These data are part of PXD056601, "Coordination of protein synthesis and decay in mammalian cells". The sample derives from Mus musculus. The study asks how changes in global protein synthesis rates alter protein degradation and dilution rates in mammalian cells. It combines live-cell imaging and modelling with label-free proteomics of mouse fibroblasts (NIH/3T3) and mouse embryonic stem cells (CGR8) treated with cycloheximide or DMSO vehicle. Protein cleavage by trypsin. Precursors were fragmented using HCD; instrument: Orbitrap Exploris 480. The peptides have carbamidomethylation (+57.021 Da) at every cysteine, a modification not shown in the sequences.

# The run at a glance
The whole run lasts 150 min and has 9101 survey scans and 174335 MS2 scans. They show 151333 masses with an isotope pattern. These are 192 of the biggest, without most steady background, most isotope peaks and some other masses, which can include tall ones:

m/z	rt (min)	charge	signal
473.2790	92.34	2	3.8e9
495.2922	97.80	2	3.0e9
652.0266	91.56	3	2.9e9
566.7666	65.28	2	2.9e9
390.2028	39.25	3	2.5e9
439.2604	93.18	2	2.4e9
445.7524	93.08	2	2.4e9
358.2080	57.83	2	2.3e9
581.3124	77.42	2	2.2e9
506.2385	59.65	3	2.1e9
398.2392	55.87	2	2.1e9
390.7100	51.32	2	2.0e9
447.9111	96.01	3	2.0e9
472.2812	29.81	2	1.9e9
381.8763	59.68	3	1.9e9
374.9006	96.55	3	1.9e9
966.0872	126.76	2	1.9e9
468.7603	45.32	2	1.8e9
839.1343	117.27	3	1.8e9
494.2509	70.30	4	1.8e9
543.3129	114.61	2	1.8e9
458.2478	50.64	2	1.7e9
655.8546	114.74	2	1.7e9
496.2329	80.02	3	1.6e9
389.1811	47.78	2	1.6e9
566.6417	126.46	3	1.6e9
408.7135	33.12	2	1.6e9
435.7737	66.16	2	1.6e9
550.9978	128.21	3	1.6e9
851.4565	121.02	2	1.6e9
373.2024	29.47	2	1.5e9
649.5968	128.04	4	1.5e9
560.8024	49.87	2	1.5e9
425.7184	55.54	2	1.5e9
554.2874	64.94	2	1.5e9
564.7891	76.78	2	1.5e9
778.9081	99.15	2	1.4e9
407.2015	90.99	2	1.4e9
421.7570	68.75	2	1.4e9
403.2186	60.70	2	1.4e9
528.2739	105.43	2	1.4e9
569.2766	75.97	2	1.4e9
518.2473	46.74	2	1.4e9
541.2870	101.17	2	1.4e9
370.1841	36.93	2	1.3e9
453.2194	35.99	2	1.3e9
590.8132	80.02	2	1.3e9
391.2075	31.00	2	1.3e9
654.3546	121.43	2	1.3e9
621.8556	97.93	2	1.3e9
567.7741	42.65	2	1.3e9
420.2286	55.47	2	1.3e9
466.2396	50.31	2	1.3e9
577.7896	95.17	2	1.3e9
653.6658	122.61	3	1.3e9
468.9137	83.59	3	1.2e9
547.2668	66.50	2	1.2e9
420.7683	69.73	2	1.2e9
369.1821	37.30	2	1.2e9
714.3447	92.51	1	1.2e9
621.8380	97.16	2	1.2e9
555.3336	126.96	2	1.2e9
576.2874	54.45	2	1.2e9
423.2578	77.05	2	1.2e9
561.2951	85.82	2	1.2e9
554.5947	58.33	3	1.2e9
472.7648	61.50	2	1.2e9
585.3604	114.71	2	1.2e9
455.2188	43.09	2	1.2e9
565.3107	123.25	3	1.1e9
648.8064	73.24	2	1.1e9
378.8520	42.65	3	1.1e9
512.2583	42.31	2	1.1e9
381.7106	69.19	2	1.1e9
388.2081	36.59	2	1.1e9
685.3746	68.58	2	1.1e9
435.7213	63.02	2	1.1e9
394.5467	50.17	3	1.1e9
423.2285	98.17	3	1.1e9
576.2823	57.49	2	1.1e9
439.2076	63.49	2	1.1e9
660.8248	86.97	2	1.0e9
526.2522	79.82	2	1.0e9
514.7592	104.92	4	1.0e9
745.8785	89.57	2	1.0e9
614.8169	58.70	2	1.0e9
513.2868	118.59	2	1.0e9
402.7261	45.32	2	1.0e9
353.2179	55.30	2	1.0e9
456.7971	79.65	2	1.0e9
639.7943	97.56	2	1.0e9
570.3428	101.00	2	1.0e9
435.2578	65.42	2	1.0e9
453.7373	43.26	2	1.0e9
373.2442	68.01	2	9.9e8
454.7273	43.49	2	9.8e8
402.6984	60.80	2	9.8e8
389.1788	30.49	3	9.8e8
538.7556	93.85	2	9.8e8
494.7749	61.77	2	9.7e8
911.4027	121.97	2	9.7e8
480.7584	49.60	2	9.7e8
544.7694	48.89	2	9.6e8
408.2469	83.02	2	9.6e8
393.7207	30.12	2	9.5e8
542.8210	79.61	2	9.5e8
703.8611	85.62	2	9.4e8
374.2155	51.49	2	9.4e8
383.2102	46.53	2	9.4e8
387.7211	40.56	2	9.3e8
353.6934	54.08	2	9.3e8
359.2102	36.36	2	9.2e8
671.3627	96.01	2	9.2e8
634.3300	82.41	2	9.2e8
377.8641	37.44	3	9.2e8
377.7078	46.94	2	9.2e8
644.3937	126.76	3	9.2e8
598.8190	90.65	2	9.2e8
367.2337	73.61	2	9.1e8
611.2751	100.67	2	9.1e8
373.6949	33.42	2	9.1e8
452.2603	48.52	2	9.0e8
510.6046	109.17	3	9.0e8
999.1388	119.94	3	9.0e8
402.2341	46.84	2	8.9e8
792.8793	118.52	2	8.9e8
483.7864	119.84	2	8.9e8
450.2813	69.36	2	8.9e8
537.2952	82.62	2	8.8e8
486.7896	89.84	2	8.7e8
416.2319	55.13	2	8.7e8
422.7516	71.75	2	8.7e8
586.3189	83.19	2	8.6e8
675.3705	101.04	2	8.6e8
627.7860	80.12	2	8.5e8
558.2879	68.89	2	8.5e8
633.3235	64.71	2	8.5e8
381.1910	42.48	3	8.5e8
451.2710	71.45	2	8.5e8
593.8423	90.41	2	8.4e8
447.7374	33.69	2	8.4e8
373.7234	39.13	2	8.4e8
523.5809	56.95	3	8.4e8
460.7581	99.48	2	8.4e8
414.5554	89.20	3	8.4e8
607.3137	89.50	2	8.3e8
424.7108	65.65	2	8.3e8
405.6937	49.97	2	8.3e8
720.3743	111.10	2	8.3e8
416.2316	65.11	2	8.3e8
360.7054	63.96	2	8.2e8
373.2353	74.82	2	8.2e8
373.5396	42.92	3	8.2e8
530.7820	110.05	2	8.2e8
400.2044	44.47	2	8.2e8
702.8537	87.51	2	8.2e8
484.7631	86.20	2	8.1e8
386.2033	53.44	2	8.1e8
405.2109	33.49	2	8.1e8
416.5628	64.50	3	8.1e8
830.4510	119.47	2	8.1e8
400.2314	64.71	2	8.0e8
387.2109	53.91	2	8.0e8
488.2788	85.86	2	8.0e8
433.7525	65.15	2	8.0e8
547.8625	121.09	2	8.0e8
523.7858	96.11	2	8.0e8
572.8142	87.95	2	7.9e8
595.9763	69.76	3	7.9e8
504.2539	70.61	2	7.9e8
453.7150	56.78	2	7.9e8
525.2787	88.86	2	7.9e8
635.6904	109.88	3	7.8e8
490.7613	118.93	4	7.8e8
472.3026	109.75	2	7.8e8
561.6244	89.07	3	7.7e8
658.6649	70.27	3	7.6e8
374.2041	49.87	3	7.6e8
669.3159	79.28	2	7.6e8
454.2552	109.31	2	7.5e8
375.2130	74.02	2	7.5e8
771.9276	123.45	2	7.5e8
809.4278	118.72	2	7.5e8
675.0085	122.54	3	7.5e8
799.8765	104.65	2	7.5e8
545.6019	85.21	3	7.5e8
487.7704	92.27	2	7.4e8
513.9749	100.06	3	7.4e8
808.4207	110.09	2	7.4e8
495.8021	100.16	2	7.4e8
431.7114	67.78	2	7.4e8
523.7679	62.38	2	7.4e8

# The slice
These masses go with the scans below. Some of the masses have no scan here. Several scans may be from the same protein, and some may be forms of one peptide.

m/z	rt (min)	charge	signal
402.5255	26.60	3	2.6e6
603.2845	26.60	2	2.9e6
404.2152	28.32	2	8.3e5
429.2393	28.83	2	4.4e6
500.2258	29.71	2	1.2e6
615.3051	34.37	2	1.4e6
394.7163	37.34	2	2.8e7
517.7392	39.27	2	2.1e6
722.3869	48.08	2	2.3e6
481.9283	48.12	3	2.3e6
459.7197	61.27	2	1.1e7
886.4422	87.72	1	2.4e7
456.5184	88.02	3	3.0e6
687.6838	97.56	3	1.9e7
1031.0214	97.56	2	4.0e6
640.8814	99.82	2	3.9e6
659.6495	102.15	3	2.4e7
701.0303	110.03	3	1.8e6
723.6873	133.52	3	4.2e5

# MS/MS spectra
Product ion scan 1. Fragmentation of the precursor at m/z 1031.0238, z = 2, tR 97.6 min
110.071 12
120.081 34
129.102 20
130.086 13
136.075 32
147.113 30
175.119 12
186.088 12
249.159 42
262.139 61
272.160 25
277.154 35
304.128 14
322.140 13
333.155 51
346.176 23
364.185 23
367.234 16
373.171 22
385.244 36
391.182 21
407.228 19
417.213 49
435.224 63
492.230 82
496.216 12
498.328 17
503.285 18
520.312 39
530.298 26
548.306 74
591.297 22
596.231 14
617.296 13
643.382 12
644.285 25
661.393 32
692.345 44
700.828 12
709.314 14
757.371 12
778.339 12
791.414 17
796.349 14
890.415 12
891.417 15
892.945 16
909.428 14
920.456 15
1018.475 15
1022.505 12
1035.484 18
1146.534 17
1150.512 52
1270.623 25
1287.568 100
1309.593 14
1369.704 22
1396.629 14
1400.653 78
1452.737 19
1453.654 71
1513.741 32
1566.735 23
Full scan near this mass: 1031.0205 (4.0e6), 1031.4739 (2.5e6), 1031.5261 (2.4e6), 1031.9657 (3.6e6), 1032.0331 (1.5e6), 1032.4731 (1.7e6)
Top hit: YLGTLLRHCVMVEAAGDR 45% or YLGTLLHRCVMVEAAGDR 40%
Protein: Chaperone Ric-8A (Ric8a, Q3TIR3), if the peptide is right
Assigned peaks for the first candidate: 110.071 is imm H | 136.075 is imm Y | 175.119 is y(1) | 249.159 is a(2) | 272.160 is int(LGT) | 277.154 is b(2) | 385.244 is int(LGTL) | 407.228 is a(4) | 417.213 is b(4)-H2O | 435.224 is b(4) | 520.312 is a(5) | 530.298 is b(5)-H2O | 548.306 is b(5) | 643.382 is b(6)-H2O | 661.393 is b(6) | 700.828 is y(12)(2+) | 757.371 is y(13)(2+) | 892.945 is y(16)(2+) | 1022.505 is prec-NH3(2+) | 1400.653 is y(12) | 1513.741 is y(13)
Another precursor seems to contribute: NAFYIGSYQQCINEAQR (2+, m/z 1031.47): 186.088 is b(2) | 333.155 is b(3) | 496.216 is b(4) | 617.296 is y(5) | 890.415 is y(7) | 1018.475 is y(8) | 1146.534 is y(9) | 1309.593 is y(10) | 1396.629 is y(11) | 1453.654 is y(12) | 1566.735 is y(13)

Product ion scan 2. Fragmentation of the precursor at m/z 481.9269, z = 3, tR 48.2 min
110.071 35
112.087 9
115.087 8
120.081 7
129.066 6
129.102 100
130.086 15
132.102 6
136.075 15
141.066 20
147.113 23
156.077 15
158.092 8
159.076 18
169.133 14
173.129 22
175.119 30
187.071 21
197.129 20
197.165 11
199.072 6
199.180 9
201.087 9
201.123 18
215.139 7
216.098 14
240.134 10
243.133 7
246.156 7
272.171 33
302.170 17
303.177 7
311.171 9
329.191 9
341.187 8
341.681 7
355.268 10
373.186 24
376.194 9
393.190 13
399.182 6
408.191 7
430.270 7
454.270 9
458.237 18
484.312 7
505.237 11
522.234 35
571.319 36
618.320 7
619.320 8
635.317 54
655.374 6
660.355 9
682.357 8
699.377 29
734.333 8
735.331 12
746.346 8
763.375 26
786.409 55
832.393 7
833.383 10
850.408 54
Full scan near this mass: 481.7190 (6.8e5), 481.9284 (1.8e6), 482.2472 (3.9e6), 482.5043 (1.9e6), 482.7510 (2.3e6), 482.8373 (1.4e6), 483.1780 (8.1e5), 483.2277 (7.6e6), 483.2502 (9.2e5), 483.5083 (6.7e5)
Top hit: KIIENGETEKPVS 90%
Protein: Oligoribonuclease, mitochondrial (Rexo2, Q9D8S4)
Assigned peaks: 169.133 is b(3)-H2O(2+) | 302.170 is y(3) | 355.268 is b(3) | 430.270 is y(4) | 484.312 is b(4) | 655.374 is b(6) | 660.355 is y(6)
Another precursor seems to contribute: ISQLEM[Oxidation]AR (2+, m/z 482.25): 175.119 is y(1) | 201.123 is b(2) | 246.156 is y(2) | 393.190 is y(3) | 522.234 is y(4) | 635.317 is y(5) | 763.375 is y(6) | 850.408 is y(7)

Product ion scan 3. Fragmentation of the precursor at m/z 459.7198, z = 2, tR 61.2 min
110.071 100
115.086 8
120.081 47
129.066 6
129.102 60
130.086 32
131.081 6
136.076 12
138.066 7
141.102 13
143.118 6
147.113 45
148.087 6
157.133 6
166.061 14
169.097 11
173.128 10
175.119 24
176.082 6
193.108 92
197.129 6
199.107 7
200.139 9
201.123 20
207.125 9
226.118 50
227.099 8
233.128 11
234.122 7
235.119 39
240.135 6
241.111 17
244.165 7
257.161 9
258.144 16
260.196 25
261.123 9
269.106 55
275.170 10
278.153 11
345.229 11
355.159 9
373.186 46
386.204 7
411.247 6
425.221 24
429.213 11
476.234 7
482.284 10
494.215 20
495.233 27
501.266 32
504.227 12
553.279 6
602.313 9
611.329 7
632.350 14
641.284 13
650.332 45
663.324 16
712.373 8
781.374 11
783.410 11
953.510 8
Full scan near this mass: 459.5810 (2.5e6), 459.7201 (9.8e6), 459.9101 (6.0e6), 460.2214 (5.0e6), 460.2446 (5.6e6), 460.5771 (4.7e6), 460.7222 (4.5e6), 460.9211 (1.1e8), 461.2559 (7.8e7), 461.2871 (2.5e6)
Top hit: HMPQFMK 99%
Protein: Oligoribonuclease, mitochondrial (Rexo2, Q9D8S4)
Assigned peaks: 110.071 is imm H | 120.081 is imm F | 129.102 is y(1)-H2O | 130.086 is y(1)-NH3 | 147.113 is y(1) | 241.111 is a(2) | 261.123 is y(2)-NH3 | 269.106 is b(2) | 278.153 is y(2) | 373.186 is int(PQF) | 425.221 is y(3) | 494.215 is b(4) | 504.227 is int(MPQF) | 553.279 is y(4) | 641.284 is b(5) | 650.332 is y(5) | 781.374 is y(6)
Another precursor seems to contribute: PHPYPALTPEQK (3+, m/z 459.91): 235.119 is b(2) | 275.170 is y(2) | 495.233 is b(4) | 501.266 is y(4) | 602.313 is y(5) | 663.324 is b(6)

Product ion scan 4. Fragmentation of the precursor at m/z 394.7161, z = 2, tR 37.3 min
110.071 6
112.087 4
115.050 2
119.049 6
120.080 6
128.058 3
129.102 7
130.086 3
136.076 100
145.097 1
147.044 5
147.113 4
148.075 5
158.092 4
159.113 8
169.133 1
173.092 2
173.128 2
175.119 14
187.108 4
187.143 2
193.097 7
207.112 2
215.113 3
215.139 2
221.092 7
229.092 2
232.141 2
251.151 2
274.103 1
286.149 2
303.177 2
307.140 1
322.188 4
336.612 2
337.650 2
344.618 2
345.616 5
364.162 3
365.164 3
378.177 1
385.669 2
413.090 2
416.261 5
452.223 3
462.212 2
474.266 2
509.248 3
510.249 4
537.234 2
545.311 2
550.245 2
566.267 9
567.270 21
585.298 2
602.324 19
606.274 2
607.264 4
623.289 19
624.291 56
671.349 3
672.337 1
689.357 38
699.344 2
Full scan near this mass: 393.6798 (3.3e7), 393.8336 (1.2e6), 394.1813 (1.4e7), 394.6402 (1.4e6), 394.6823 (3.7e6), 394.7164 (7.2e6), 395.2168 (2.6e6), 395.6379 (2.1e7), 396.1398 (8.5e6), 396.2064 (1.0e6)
Top hit: VSGELQR 99%
Protein: 14 kDa phosphohistidine phosphatase (Phpt1, Q9DAK9)
Assigned peaks: 112.087 is imm R-NH3 | 158.092 is y(1)-NH3 | 159.113 is a(2) | 175.119 is y(1) | 187.108 is b(2) | 274.103 is int(SGE) | 286.149 is y(2)-NH3 | 303.177 is y(2) | 416.261 is y(3) | 585.298 is y(5)-NH3 | 602.324 is y(5) | 671.349 is y(6)-H2O | 672.337 is y(6)-NH3 | 689.357 is y(6)

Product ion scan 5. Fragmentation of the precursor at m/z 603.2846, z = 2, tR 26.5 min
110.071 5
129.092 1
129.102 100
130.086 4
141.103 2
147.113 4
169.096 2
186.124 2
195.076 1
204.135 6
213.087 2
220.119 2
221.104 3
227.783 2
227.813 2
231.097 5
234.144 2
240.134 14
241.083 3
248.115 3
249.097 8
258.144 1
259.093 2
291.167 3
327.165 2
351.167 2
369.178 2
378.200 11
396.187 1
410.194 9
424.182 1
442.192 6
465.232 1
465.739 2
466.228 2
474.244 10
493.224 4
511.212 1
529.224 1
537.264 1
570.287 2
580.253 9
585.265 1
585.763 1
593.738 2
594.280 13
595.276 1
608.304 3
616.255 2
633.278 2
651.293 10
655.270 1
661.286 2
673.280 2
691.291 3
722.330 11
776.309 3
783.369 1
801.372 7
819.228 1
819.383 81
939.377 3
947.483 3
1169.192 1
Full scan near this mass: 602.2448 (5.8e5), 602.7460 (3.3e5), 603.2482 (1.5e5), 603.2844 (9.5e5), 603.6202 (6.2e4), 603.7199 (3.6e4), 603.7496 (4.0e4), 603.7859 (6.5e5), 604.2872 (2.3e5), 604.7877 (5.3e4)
Top hit: EEKPAASDSSGK 99%
Protein: TFG protein (Tfg, Q9Z1A1)
Assigned peaks: 129.102 is y(1)-H2O | 130.086 is y(1)-NH3 | 141.103 is int(PA-CO) | 147.113 is y(1) | 169.096 is int(PA) | 186.124 is y(2)-H2O | 204.135 is y(2) | 231.097 is a(2) | 240.134 is int(PAA) | 241.083 is b(2)-H2O | 258.144 is int(EK) | 259.093 is b(2) | 291.167 is y(3) | 327.165 is int(PAAS) | 369.178 is b(3)-H2O | 378.200 is y(4) | 410.194 is y(9)(2+) | 442.192 is int(PAASD) | 465.232 is y(10)-H2O(2+) | 466.228 is b(4)-H2O | 474.244 is y(10)(2+) | 493.224 is y(5) | 529.224 is int(PAASDS) | 537.264 is b(5)-H2O | 580.253 is y(6) | 594.280 is prec-H2O(2+) | 608.304 is b(6)-H2O | 633.278 is y(7)-H2O | 651.293 is y(7) | 722.330 is y(8) | 801.372 is y(9)-H2O | 819.383 is y(9) | 947.483 is y(10)

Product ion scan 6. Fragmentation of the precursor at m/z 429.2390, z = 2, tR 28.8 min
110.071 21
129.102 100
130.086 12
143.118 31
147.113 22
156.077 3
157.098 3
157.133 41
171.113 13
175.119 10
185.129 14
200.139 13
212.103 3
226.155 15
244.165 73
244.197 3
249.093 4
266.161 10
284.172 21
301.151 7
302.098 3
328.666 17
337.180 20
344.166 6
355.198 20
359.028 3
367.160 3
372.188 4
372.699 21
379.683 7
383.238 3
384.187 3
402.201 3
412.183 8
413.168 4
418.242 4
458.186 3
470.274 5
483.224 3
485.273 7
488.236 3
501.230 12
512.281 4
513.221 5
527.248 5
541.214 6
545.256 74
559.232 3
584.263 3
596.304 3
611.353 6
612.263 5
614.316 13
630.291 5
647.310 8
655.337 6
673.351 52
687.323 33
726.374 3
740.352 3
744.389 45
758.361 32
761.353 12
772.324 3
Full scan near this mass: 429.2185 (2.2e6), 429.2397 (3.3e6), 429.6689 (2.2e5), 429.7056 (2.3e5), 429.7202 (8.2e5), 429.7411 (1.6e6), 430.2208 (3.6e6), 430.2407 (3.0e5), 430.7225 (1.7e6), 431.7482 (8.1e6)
Top hit: LAKGDEPK 99%
Protein: Histone H1.0 (H1-0, P10922)
Assigned peaks: 129.102 is y(1)-H2O | 130.086 is y(1)-NH3 | 147.113 is y(1) | 157.133 is a(2) | 185.129 is b(2) | 200.139 is int(AK) | 226.155 is y(2)-H2O | 244.165 is y(2) | 301.151 is int(KGD) | 302.098 is int(GDE) | 328.666 is y(6)-NH3(2+) | 337.180 is y(6)(2+) | 355.198 is y(3)-H2O | 372.188 is int(AKGD) | 372.699 is y(7)(2+) | 485.273 is b(5) | 488.236 is y(4) | 527.248 is y(5)-H2O | 545.256 is y(5) | 596.304 is b(6)-H2O | 614.316 is b(6) | 655.337 is y(6)-H2O | 673.351 is y(6) | 726.374 is y(7)-H2O | 744.389 is y(7)

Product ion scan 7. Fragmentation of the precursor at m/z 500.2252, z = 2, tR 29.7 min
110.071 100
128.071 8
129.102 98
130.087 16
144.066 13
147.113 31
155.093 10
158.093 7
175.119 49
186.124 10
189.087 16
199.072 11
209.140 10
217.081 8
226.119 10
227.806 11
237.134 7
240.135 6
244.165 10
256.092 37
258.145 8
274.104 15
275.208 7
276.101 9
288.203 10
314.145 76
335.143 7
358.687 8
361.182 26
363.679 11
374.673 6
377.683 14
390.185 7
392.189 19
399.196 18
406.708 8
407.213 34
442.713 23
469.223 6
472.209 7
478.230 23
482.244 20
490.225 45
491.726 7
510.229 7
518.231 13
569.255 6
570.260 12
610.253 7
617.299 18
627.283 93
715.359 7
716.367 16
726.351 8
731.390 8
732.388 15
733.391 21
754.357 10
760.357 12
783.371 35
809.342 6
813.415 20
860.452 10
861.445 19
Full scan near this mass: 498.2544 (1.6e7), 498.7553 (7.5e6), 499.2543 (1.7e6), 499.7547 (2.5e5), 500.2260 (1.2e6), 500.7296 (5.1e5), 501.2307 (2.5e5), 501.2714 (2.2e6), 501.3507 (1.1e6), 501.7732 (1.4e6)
Top hit: DTGVHEGER 99%
Protein: Ankyrin repeat and IBR domain-containing protein 1 (Ankib1, Q6ZPS6)
Assigned peaks: 110.071 is imm H | 158.093 is y(1)-NH3 | 175.119 is y(1) | 189.087 is a(2) | 199.072 is b(2)-H2O | 209.140 is int(VH-CO) | 217.081 is b(2) | 237.134 is int(VH) | 240.135 is int(TGV-H2O) | 256.092 is b(3)-H2O | 258.145 is int(TGV) | 274.104 is b(3) | 314.145 is y(5)(2+) | 361.182 is y(3) | 363.679 is y(6)(2+) | 392.189 is y(7)(2+) | 442.713 is y(8)(2+) | 472.209 is y(4)-H2O | 490.225 is y(4) | 510.229 is b(5) | 610.253 is y(5)-NH3 | 627.283 is y(5) | 726.351 is y(6) | 783.371 is y(7)

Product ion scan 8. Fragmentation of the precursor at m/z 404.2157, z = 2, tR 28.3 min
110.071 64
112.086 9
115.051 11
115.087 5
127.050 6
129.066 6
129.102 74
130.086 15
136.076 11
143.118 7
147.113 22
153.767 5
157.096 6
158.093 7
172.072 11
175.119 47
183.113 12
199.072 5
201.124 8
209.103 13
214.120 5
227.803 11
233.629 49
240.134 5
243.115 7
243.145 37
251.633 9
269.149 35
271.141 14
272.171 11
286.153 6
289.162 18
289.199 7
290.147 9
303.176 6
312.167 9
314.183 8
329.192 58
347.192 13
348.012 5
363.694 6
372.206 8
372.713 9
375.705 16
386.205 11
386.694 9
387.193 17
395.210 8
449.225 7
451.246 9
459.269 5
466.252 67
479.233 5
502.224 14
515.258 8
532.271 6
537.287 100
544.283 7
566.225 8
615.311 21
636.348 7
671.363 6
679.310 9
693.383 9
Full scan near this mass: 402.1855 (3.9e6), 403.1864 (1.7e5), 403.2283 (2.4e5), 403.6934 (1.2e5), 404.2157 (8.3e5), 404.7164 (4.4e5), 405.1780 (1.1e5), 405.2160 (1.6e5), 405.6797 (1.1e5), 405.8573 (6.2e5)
Top hit: GGGVAHGPR 99%
Protein: Large ribosomal subunit protein uL4m (Mrpl4, Q9DCU6)
Assigned peaks: 110.071 is imm H | 112.086 is imm R-NH3 | 115.051 is b(2) | 129.102 is int(GV-CO) | 157.096 is int(GV) | 158.093 is y(1)-NH3 | 172.072 is b(3) | 175.119 is y(1) | 209.103 is int(AH) | 214.120 is int(GGV) | 233.629 is y(4)(2+) | 243.145 is a(4) | 269.149 is y(5)(2+) | 271.141 is b(4) | 272.171 is y(2) | 312.167 is y(3)-NH3 | 329.192 is y(3) | 347.192 is y(7)(2+) | 375.705 is y(8)(2+) | 395.210 is prec-H2O(2+) | 449.225 is y(4)-NH3 | 466.252 is y(4) | 479.233 is b(6) | 537.287 is y(5) | 615.311 is b(8)-H2O | 636.348 is y(6) | 693.383 is y(7)

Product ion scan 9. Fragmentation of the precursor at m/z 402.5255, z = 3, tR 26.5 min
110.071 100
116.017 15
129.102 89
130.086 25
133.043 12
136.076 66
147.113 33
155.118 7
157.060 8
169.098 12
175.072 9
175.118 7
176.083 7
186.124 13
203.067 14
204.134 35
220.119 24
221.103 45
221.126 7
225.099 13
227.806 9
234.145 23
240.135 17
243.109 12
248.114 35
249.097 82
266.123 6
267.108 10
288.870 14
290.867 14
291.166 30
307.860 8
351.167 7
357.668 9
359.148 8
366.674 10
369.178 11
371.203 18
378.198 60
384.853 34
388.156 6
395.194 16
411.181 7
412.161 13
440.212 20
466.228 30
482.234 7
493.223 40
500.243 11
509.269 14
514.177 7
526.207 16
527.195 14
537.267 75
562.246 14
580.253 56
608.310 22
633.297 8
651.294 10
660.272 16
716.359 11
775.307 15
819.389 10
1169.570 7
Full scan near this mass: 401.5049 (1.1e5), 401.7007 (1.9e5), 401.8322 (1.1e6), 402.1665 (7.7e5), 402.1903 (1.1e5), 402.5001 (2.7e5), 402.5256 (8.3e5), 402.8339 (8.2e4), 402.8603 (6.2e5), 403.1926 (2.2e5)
The same neutral mass as scan 5, in a different charge state and at about the same time. The peaks in common include scan 5's y(1), y(2), y(3), y(4), y(5), y(6), y(7) and y(9).
Top hit: EEKPAASDSSGK 99%
Protein: TFG protein (Tfg, Q9Z1A1)
Assigned peaks: 129.102 is y(1)-H2O | 130.086 is y(1)-NH3 | 147.113 is y(1) | 186.124 is y(2)-H2O | 204.134 is y(2) | 240.135 is int(PAA) | 291.166 is y(3) | 369.178 is b(3)-H2O | 378.198 is y(4) | 466.228 is b(4)-H2O | 493.223 is y(5) | 537.267 is b(5)-H2O | 562.246 is y(6)-H2O | 580.253 is y(6) | 608.310 is b(6)-H2O | 651.294 is y(7) | 819.389 is y(9)

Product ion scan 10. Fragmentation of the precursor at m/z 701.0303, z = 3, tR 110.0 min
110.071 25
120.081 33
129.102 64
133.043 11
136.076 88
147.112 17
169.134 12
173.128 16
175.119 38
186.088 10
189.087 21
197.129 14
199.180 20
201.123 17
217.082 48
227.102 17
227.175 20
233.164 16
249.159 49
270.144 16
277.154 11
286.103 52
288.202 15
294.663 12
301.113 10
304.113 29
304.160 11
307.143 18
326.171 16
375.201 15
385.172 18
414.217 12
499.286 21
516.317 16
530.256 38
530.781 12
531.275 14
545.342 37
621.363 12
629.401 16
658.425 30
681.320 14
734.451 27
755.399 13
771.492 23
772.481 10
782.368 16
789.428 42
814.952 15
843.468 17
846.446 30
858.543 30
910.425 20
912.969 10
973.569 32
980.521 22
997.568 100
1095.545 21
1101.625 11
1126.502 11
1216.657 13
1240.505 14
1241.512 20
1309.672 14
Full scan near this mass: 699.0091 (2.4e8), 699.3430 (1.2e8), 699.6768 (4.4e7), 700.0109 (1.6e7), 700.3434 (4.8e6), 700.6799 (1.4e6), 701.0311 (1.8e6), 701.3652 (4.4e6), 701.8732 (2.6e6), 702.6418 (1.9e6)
Top hit: LYSEVSLTIDHSLIPEER 99%
Protein: Cyclin-L1 (Ccnl1, Q52KE7)
Assigned peaks: 110.071 is imm H | 136.076 is imm Y | 175.119 is y(1) | 249.159 is a(2) | 277.154 is b(2) | 304.160 is y(2) | 530.256 is y(4) | 755.399 is y(13)(2+) | 843.468 is y(7) | 912.969 is y(16)(2+) | 980.521 is y(8) | 1095.545 is y(9) | 1309.672 is y(11)
Another precursor seems to contribute: ANDQDSLISGILR (2+, m/z 701.37): 186.088 is b(2) | 288.202 is y(2) | 301.113 is b(3) | 545.342 is y(5) | 658.425 is y(6) | 858.543 is y(8) | 973.569 is y(9) | 1101.625 is y(10) | 1216.657 is y(11)

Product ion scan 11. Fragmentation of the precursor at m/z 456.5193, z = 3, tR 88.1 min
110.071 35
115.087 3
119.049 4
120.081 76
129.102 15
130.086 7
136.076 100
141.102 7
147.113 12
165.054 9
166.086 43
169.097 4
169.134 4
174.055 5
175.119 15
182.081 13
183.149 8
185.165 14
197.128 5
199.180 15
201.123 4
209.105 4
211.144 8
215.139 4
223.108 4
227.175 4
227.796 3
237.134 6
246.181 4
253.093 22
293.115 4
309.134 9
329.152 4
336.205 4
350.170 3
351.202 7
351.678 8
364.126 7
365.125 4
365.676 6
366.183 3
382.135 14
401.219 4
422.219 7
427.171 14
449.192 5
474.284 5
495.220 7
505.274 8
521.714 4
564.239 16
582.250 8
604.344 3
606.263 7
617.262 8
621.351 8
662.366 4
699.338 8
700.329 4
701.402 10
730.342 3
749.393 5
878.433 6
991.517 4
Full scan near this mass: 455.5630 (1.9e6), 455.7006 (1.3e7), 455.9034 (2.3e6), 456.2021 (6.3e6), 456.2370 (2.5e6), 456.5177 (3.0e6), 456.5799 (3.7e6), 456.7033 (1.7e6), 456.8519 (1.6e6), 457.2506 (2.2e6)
Top hit: no peptide assigned

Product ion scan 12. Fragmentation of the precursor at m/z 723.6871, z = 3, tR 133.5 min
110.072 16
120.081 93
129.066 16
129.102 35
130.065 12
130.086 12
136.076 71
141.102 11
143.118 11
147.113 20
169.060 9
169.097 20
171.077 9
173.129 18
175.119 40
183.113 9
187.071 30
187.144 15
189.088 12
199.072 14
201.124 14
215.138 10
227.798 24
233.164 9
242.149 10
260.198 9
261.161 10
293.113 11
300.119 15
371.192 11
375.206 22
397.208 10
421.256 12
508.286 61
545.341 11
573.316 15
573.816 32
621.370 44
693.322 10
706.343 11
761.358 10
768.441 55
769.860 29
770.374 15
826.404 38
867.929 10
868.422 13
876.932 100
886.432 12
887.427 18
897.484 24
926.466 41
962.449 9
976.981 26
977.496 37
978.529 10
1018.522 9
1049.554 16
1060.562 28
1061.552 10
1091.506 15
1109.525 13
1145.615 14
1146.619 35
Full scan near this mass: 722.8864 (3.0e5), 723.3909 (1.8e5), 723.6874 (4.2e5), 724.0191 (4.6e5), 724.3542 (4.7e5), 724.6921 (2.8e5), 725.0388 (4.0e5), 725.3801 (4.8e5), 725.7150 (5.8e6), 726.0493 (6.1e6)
Top hit: ESTVTLQQAEYEFLSFVR with a sodium ion in place of a proton (+21.982 Da) (unlocalised) 90%
Protein: Oligoribonuclease, mitochondrial (Rexo2, Q9D8S4)
Assigned peaks: 120.081 is imm F | 136.076 is imm Y | 173.129 is int(TV-CO) | 175.119 is y(1) | 183.113 is int(TV-H2O) | 187.144 is int(TL-CO) | 189.088 is a(2) | 199.072 is b(2)-H2O | 201.124 is int(TV) | 215.138 is int(TL) | 233.164 is int(FL-CO) | 242.149 is int(LQ) | 261.161 is int(FL) | 293.113 is int(YE) | 300.119 is b(3)-H2O | 421.256 is y(3) | 508.286 is y(4) | 621.370 is y(5) | 761.358 is y(12)-NH3(2+) | 768.441 is y(6) | 769.860 is y(12)(2+) | 826.404 is y(13)(2+) | 867.929 is y(14)-H2O(2+) | 868.422 is y(14)-NH3(2+) | 876.932 is y(14)(2+) | 897.484 is y(7) | 926.466 is y(15)(2+) | 976.981 is y(16)(2+) | 1060.562 is y(8) | 1091.506 is b(10)-H2O | 1109.525 is b(10)

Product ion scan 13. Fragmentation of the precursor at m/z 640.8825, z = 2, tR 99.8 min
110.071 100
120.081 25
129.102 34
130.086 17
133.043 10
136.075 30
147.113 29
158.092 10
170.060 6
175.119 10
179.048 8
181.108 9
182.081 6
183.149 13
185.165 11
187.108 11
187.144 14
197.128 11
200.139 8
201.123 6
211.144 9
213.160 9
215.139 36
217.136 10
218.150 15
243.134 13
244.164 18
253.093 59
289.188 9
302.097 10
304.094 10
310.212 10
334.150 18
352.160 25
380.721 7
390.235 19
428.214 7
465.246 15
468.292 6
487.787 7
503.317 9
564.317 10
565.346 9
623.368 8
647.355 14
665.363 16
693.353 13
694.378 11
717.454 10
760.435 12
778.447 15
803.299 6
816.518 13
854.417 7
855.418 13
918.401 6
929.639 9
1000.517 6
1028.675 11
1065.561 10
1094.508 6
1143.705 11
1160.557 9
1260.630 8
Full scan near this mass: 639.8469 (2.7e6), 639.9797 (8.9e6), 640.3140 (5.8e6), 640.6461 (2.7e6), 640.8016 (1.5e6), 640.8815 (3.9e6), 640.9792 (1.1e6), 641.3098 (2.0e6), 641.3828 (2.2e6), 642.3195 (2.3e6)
Top hit: HDVIVTIITAAK 99%
Protein: Sister chromatid cohesion protein PDS5 homolog A (Pds5a, Q6A026)
Assigned peaks: 110.071 is imm H | 129.102 is y(1)-H2O | 130.086 is y(1)-NH3 | 147.113 is y(1) | 185.165 is int(VI-CO) | 187.144 is int(TI-CO) | 197.128 is int(TI-H2O) | 200.139 is y(2)-H2O | 201.123 is y(2)-NH3 | 213.160 is int(VI) | 215.139 is int(TI) | 218.150 is y(2) | 253.093 is b(2) | 289.188 is y(3) | 334.150 is b(3)-H2O | 352.160 is b(3) | 380.721 is b(7)-H2O(2+) | 390.235 is y(4) | 465.246 is b(4) | 487.787 is b(9)-H2O(2+) | 503.317 is y(5) | 564.317 is b(5) | 647.355 is b(6)-H2O | 665.363 is b(6) | 717.454 is y(7) | 760.435 is b(7)-H2O | 778.447 is b(7) | 816.518 is y(8) | 1028.675 is y(10) | 1143.705 is y(11)

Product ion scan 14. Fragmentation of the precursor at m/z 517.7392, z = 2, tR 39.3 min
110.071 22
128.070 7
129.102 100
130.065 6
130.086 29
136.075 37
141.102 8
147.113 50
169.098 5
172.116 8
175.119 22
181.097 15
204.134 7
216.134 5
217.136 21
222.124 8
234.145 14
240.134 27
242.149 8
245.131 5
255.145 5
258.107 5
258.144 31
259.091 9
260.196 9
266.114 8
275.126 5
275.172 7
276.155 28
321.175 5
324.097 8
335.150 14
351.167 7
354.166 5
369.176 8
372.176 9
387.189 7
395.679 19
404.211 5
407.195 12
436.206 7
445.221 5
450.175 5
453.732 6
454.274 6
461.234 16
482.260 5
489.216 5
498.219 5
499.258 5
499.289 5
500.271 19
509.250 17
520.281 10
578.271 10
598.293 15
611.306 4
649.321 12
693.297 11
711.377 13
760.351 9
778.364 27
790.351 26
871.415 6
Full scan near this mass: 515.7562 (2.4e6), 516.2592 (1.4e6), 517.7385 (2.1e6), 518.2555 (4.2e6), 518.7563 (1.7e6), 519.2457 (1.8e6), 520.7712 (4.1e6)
Top hit: YCLHGEAGK 99%
Protein: Sister chromatid cohesion protein PDS5 homolog A (Pds5a, Q6A026)
Assigned peaks: 110.071 is imm H | 129.102 is y(1)-H2O | 130.086 is y(1)-NH3 | 136.075 is imm Y | 147.113 is y(1) | 204.134 is y(2) | 258.107 is int(GEA) | 258.144 is y(3)-NH3 | 275.172 is y(3) | 324.097 is b(2) | 387.189 is y(4)-NH3 | 404.211 is y(4) | 436.206 is y(8)(2+) | 461.234 is y(5) | 598.293 is y(6) | 711.377 is y(7) | 871.415 is y(8)
Another precursor seems to contribute: MLPDKDCR (2+, m/z 517.74): 175.119 is y(1) | 245.131 is b(2) | 335.150 is y(2) | 450.175 is y(3) | 578.271 is y(4) | 693.297 is y(5) | 790.351 is y(6)

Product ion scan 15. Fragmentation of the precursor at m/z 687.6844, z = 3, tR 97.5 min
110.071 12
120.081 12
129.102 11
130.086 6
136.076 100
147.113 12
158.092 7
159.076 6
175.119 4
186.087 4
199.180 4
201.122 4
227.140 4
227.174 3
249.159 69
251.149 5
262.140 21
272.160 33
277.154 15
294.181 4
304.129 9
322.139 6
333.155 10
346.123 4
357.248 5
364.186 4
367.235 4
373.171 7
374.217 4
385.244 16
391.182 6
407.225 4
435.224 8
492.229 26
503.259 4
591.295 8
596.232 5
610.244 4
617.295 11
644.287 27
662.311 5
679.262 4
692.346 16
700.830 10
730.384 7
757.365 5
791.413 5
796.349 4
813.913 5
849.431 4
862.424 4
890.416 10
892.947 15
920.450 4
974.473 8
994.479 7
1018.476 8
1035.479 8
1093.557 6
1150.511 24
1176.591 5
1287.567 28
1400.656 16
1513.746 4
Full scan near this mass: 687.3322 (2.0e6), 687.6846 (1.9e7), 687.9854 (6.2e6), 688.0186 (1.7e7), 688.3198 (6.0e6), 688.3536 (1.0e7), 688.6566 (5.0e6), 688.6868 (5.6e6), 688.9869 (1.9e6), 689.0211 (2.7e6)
Top hit: YLGTLLRHCVMVEAAGDR 90%
Protein: Chaperone Ric-8A (Ric8a, Q3TIR3)
Assigned peaks: 110.071 is imm H | 136.076 is imm Y | 158.092 is y(1)-NH3 | 175.119 is y(1) | 249.159 is a(2) | 272.160 is int(LGT) | 277.154 is b(2) | 385.244 is int(LGTL) | 435.224 is b(4) | 700.830 is y(12)(2+) | 757.365 is y(13)(2+) | 813.913 is y(14)(2+) | 849.431 is b(15)-NH3(2+) | 892.947 is y(16)(2+) | 1400.656 is y(12) | 1513.746 is y(13)
Another precursor seems to contribute: NAFYIGSYQQCINEAQR (3+, m/z 687.99): 186.087 is b(2) | 333.155 is b(3) | 374.217 is y(3) | 503.259 is y(4) | 617.295 is y(5) | 730.384 is y(6) | 890.416 is y(7) | 1018.476 is y(8)

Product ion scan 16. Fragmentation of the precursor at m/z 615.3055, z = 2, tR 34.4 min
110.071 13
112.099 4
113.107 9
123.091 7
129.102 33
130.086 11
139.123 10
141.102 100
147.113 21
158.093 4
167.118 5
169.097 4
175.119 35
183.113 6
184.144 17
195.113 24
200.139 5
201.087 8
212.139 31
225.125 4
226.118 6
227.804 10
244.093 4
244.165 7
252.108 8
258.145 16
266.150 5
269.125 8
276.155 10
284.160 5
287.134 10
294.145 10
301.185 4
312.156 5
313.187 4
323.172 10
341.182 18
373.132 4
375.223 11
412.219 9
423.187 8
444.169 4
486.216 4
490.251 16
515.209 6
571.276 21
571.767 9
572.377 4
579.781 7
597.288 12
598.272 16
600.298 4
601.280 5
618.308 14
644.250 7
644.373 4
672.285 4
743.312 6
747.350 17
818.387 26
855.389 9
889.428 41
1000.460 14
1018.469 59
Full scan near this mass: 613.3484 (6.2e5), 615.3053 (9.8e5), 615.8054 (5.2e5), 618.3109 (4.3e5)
Top hit: unassigned

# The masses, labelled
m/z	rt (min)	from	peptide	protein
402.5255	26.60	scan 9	EEKPAASDSSGK	Tfg
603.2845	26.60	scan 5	EEKPAASDSSGK	Tfg
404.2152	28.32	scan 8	GGGVAHGPR	Mrpl4
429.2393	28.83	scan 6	LAKGDEPK	H1-0
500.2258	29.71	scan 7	DTGVHEGER	Ankib1
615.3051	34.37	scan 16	unassigned	-
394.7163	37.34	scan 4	VSGELQR	Phpt1
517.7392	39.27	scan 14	YCLHGEAGK	Pds5a
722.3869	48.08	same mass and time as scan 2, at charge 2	KIIENGETEKPVS	Rexo2
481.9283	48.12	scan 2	KIIENGETEKPVS	Rexo2
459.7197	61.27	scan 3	HMPQFMK	Rexo2
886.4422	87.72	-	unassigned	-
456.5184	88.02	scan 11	unassigned	-
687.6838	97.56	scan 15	YLGTLLRHCVMVEAAGDR	Ric8a
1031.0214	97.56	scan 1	YLGTLLRHCVMVEAAGDR (only a guess)	Ric8a, if the peptide is right
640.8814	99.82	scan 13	HDVIVTIITAAK	Pds5a
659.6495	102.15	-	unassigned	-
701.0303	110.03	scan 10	LYSEVSLTIDHSLIPEER	Ccnl1
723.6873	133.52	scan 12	ESTVTLQQAEYEFLSFVR, carrying a sodium ion in place of a proton (+21.982 Da) at an undetermined site	Rexo2

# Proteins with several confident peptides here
- Scans 2, 3 and 12: 3 peptides of Oligoribonuclease, mitochondrial (Rexo2, Q9D8S4). These scans cover residues 112-129, 154-160 and 225-237 of its 237 residues.
- Scans 13 and 14: 2 peptides of Sister chromatid cohesion protein PDS5 homolog A (Pds5a, Q6A026). These scans cover residues 377-388 and 428-436 of its 1332 residues.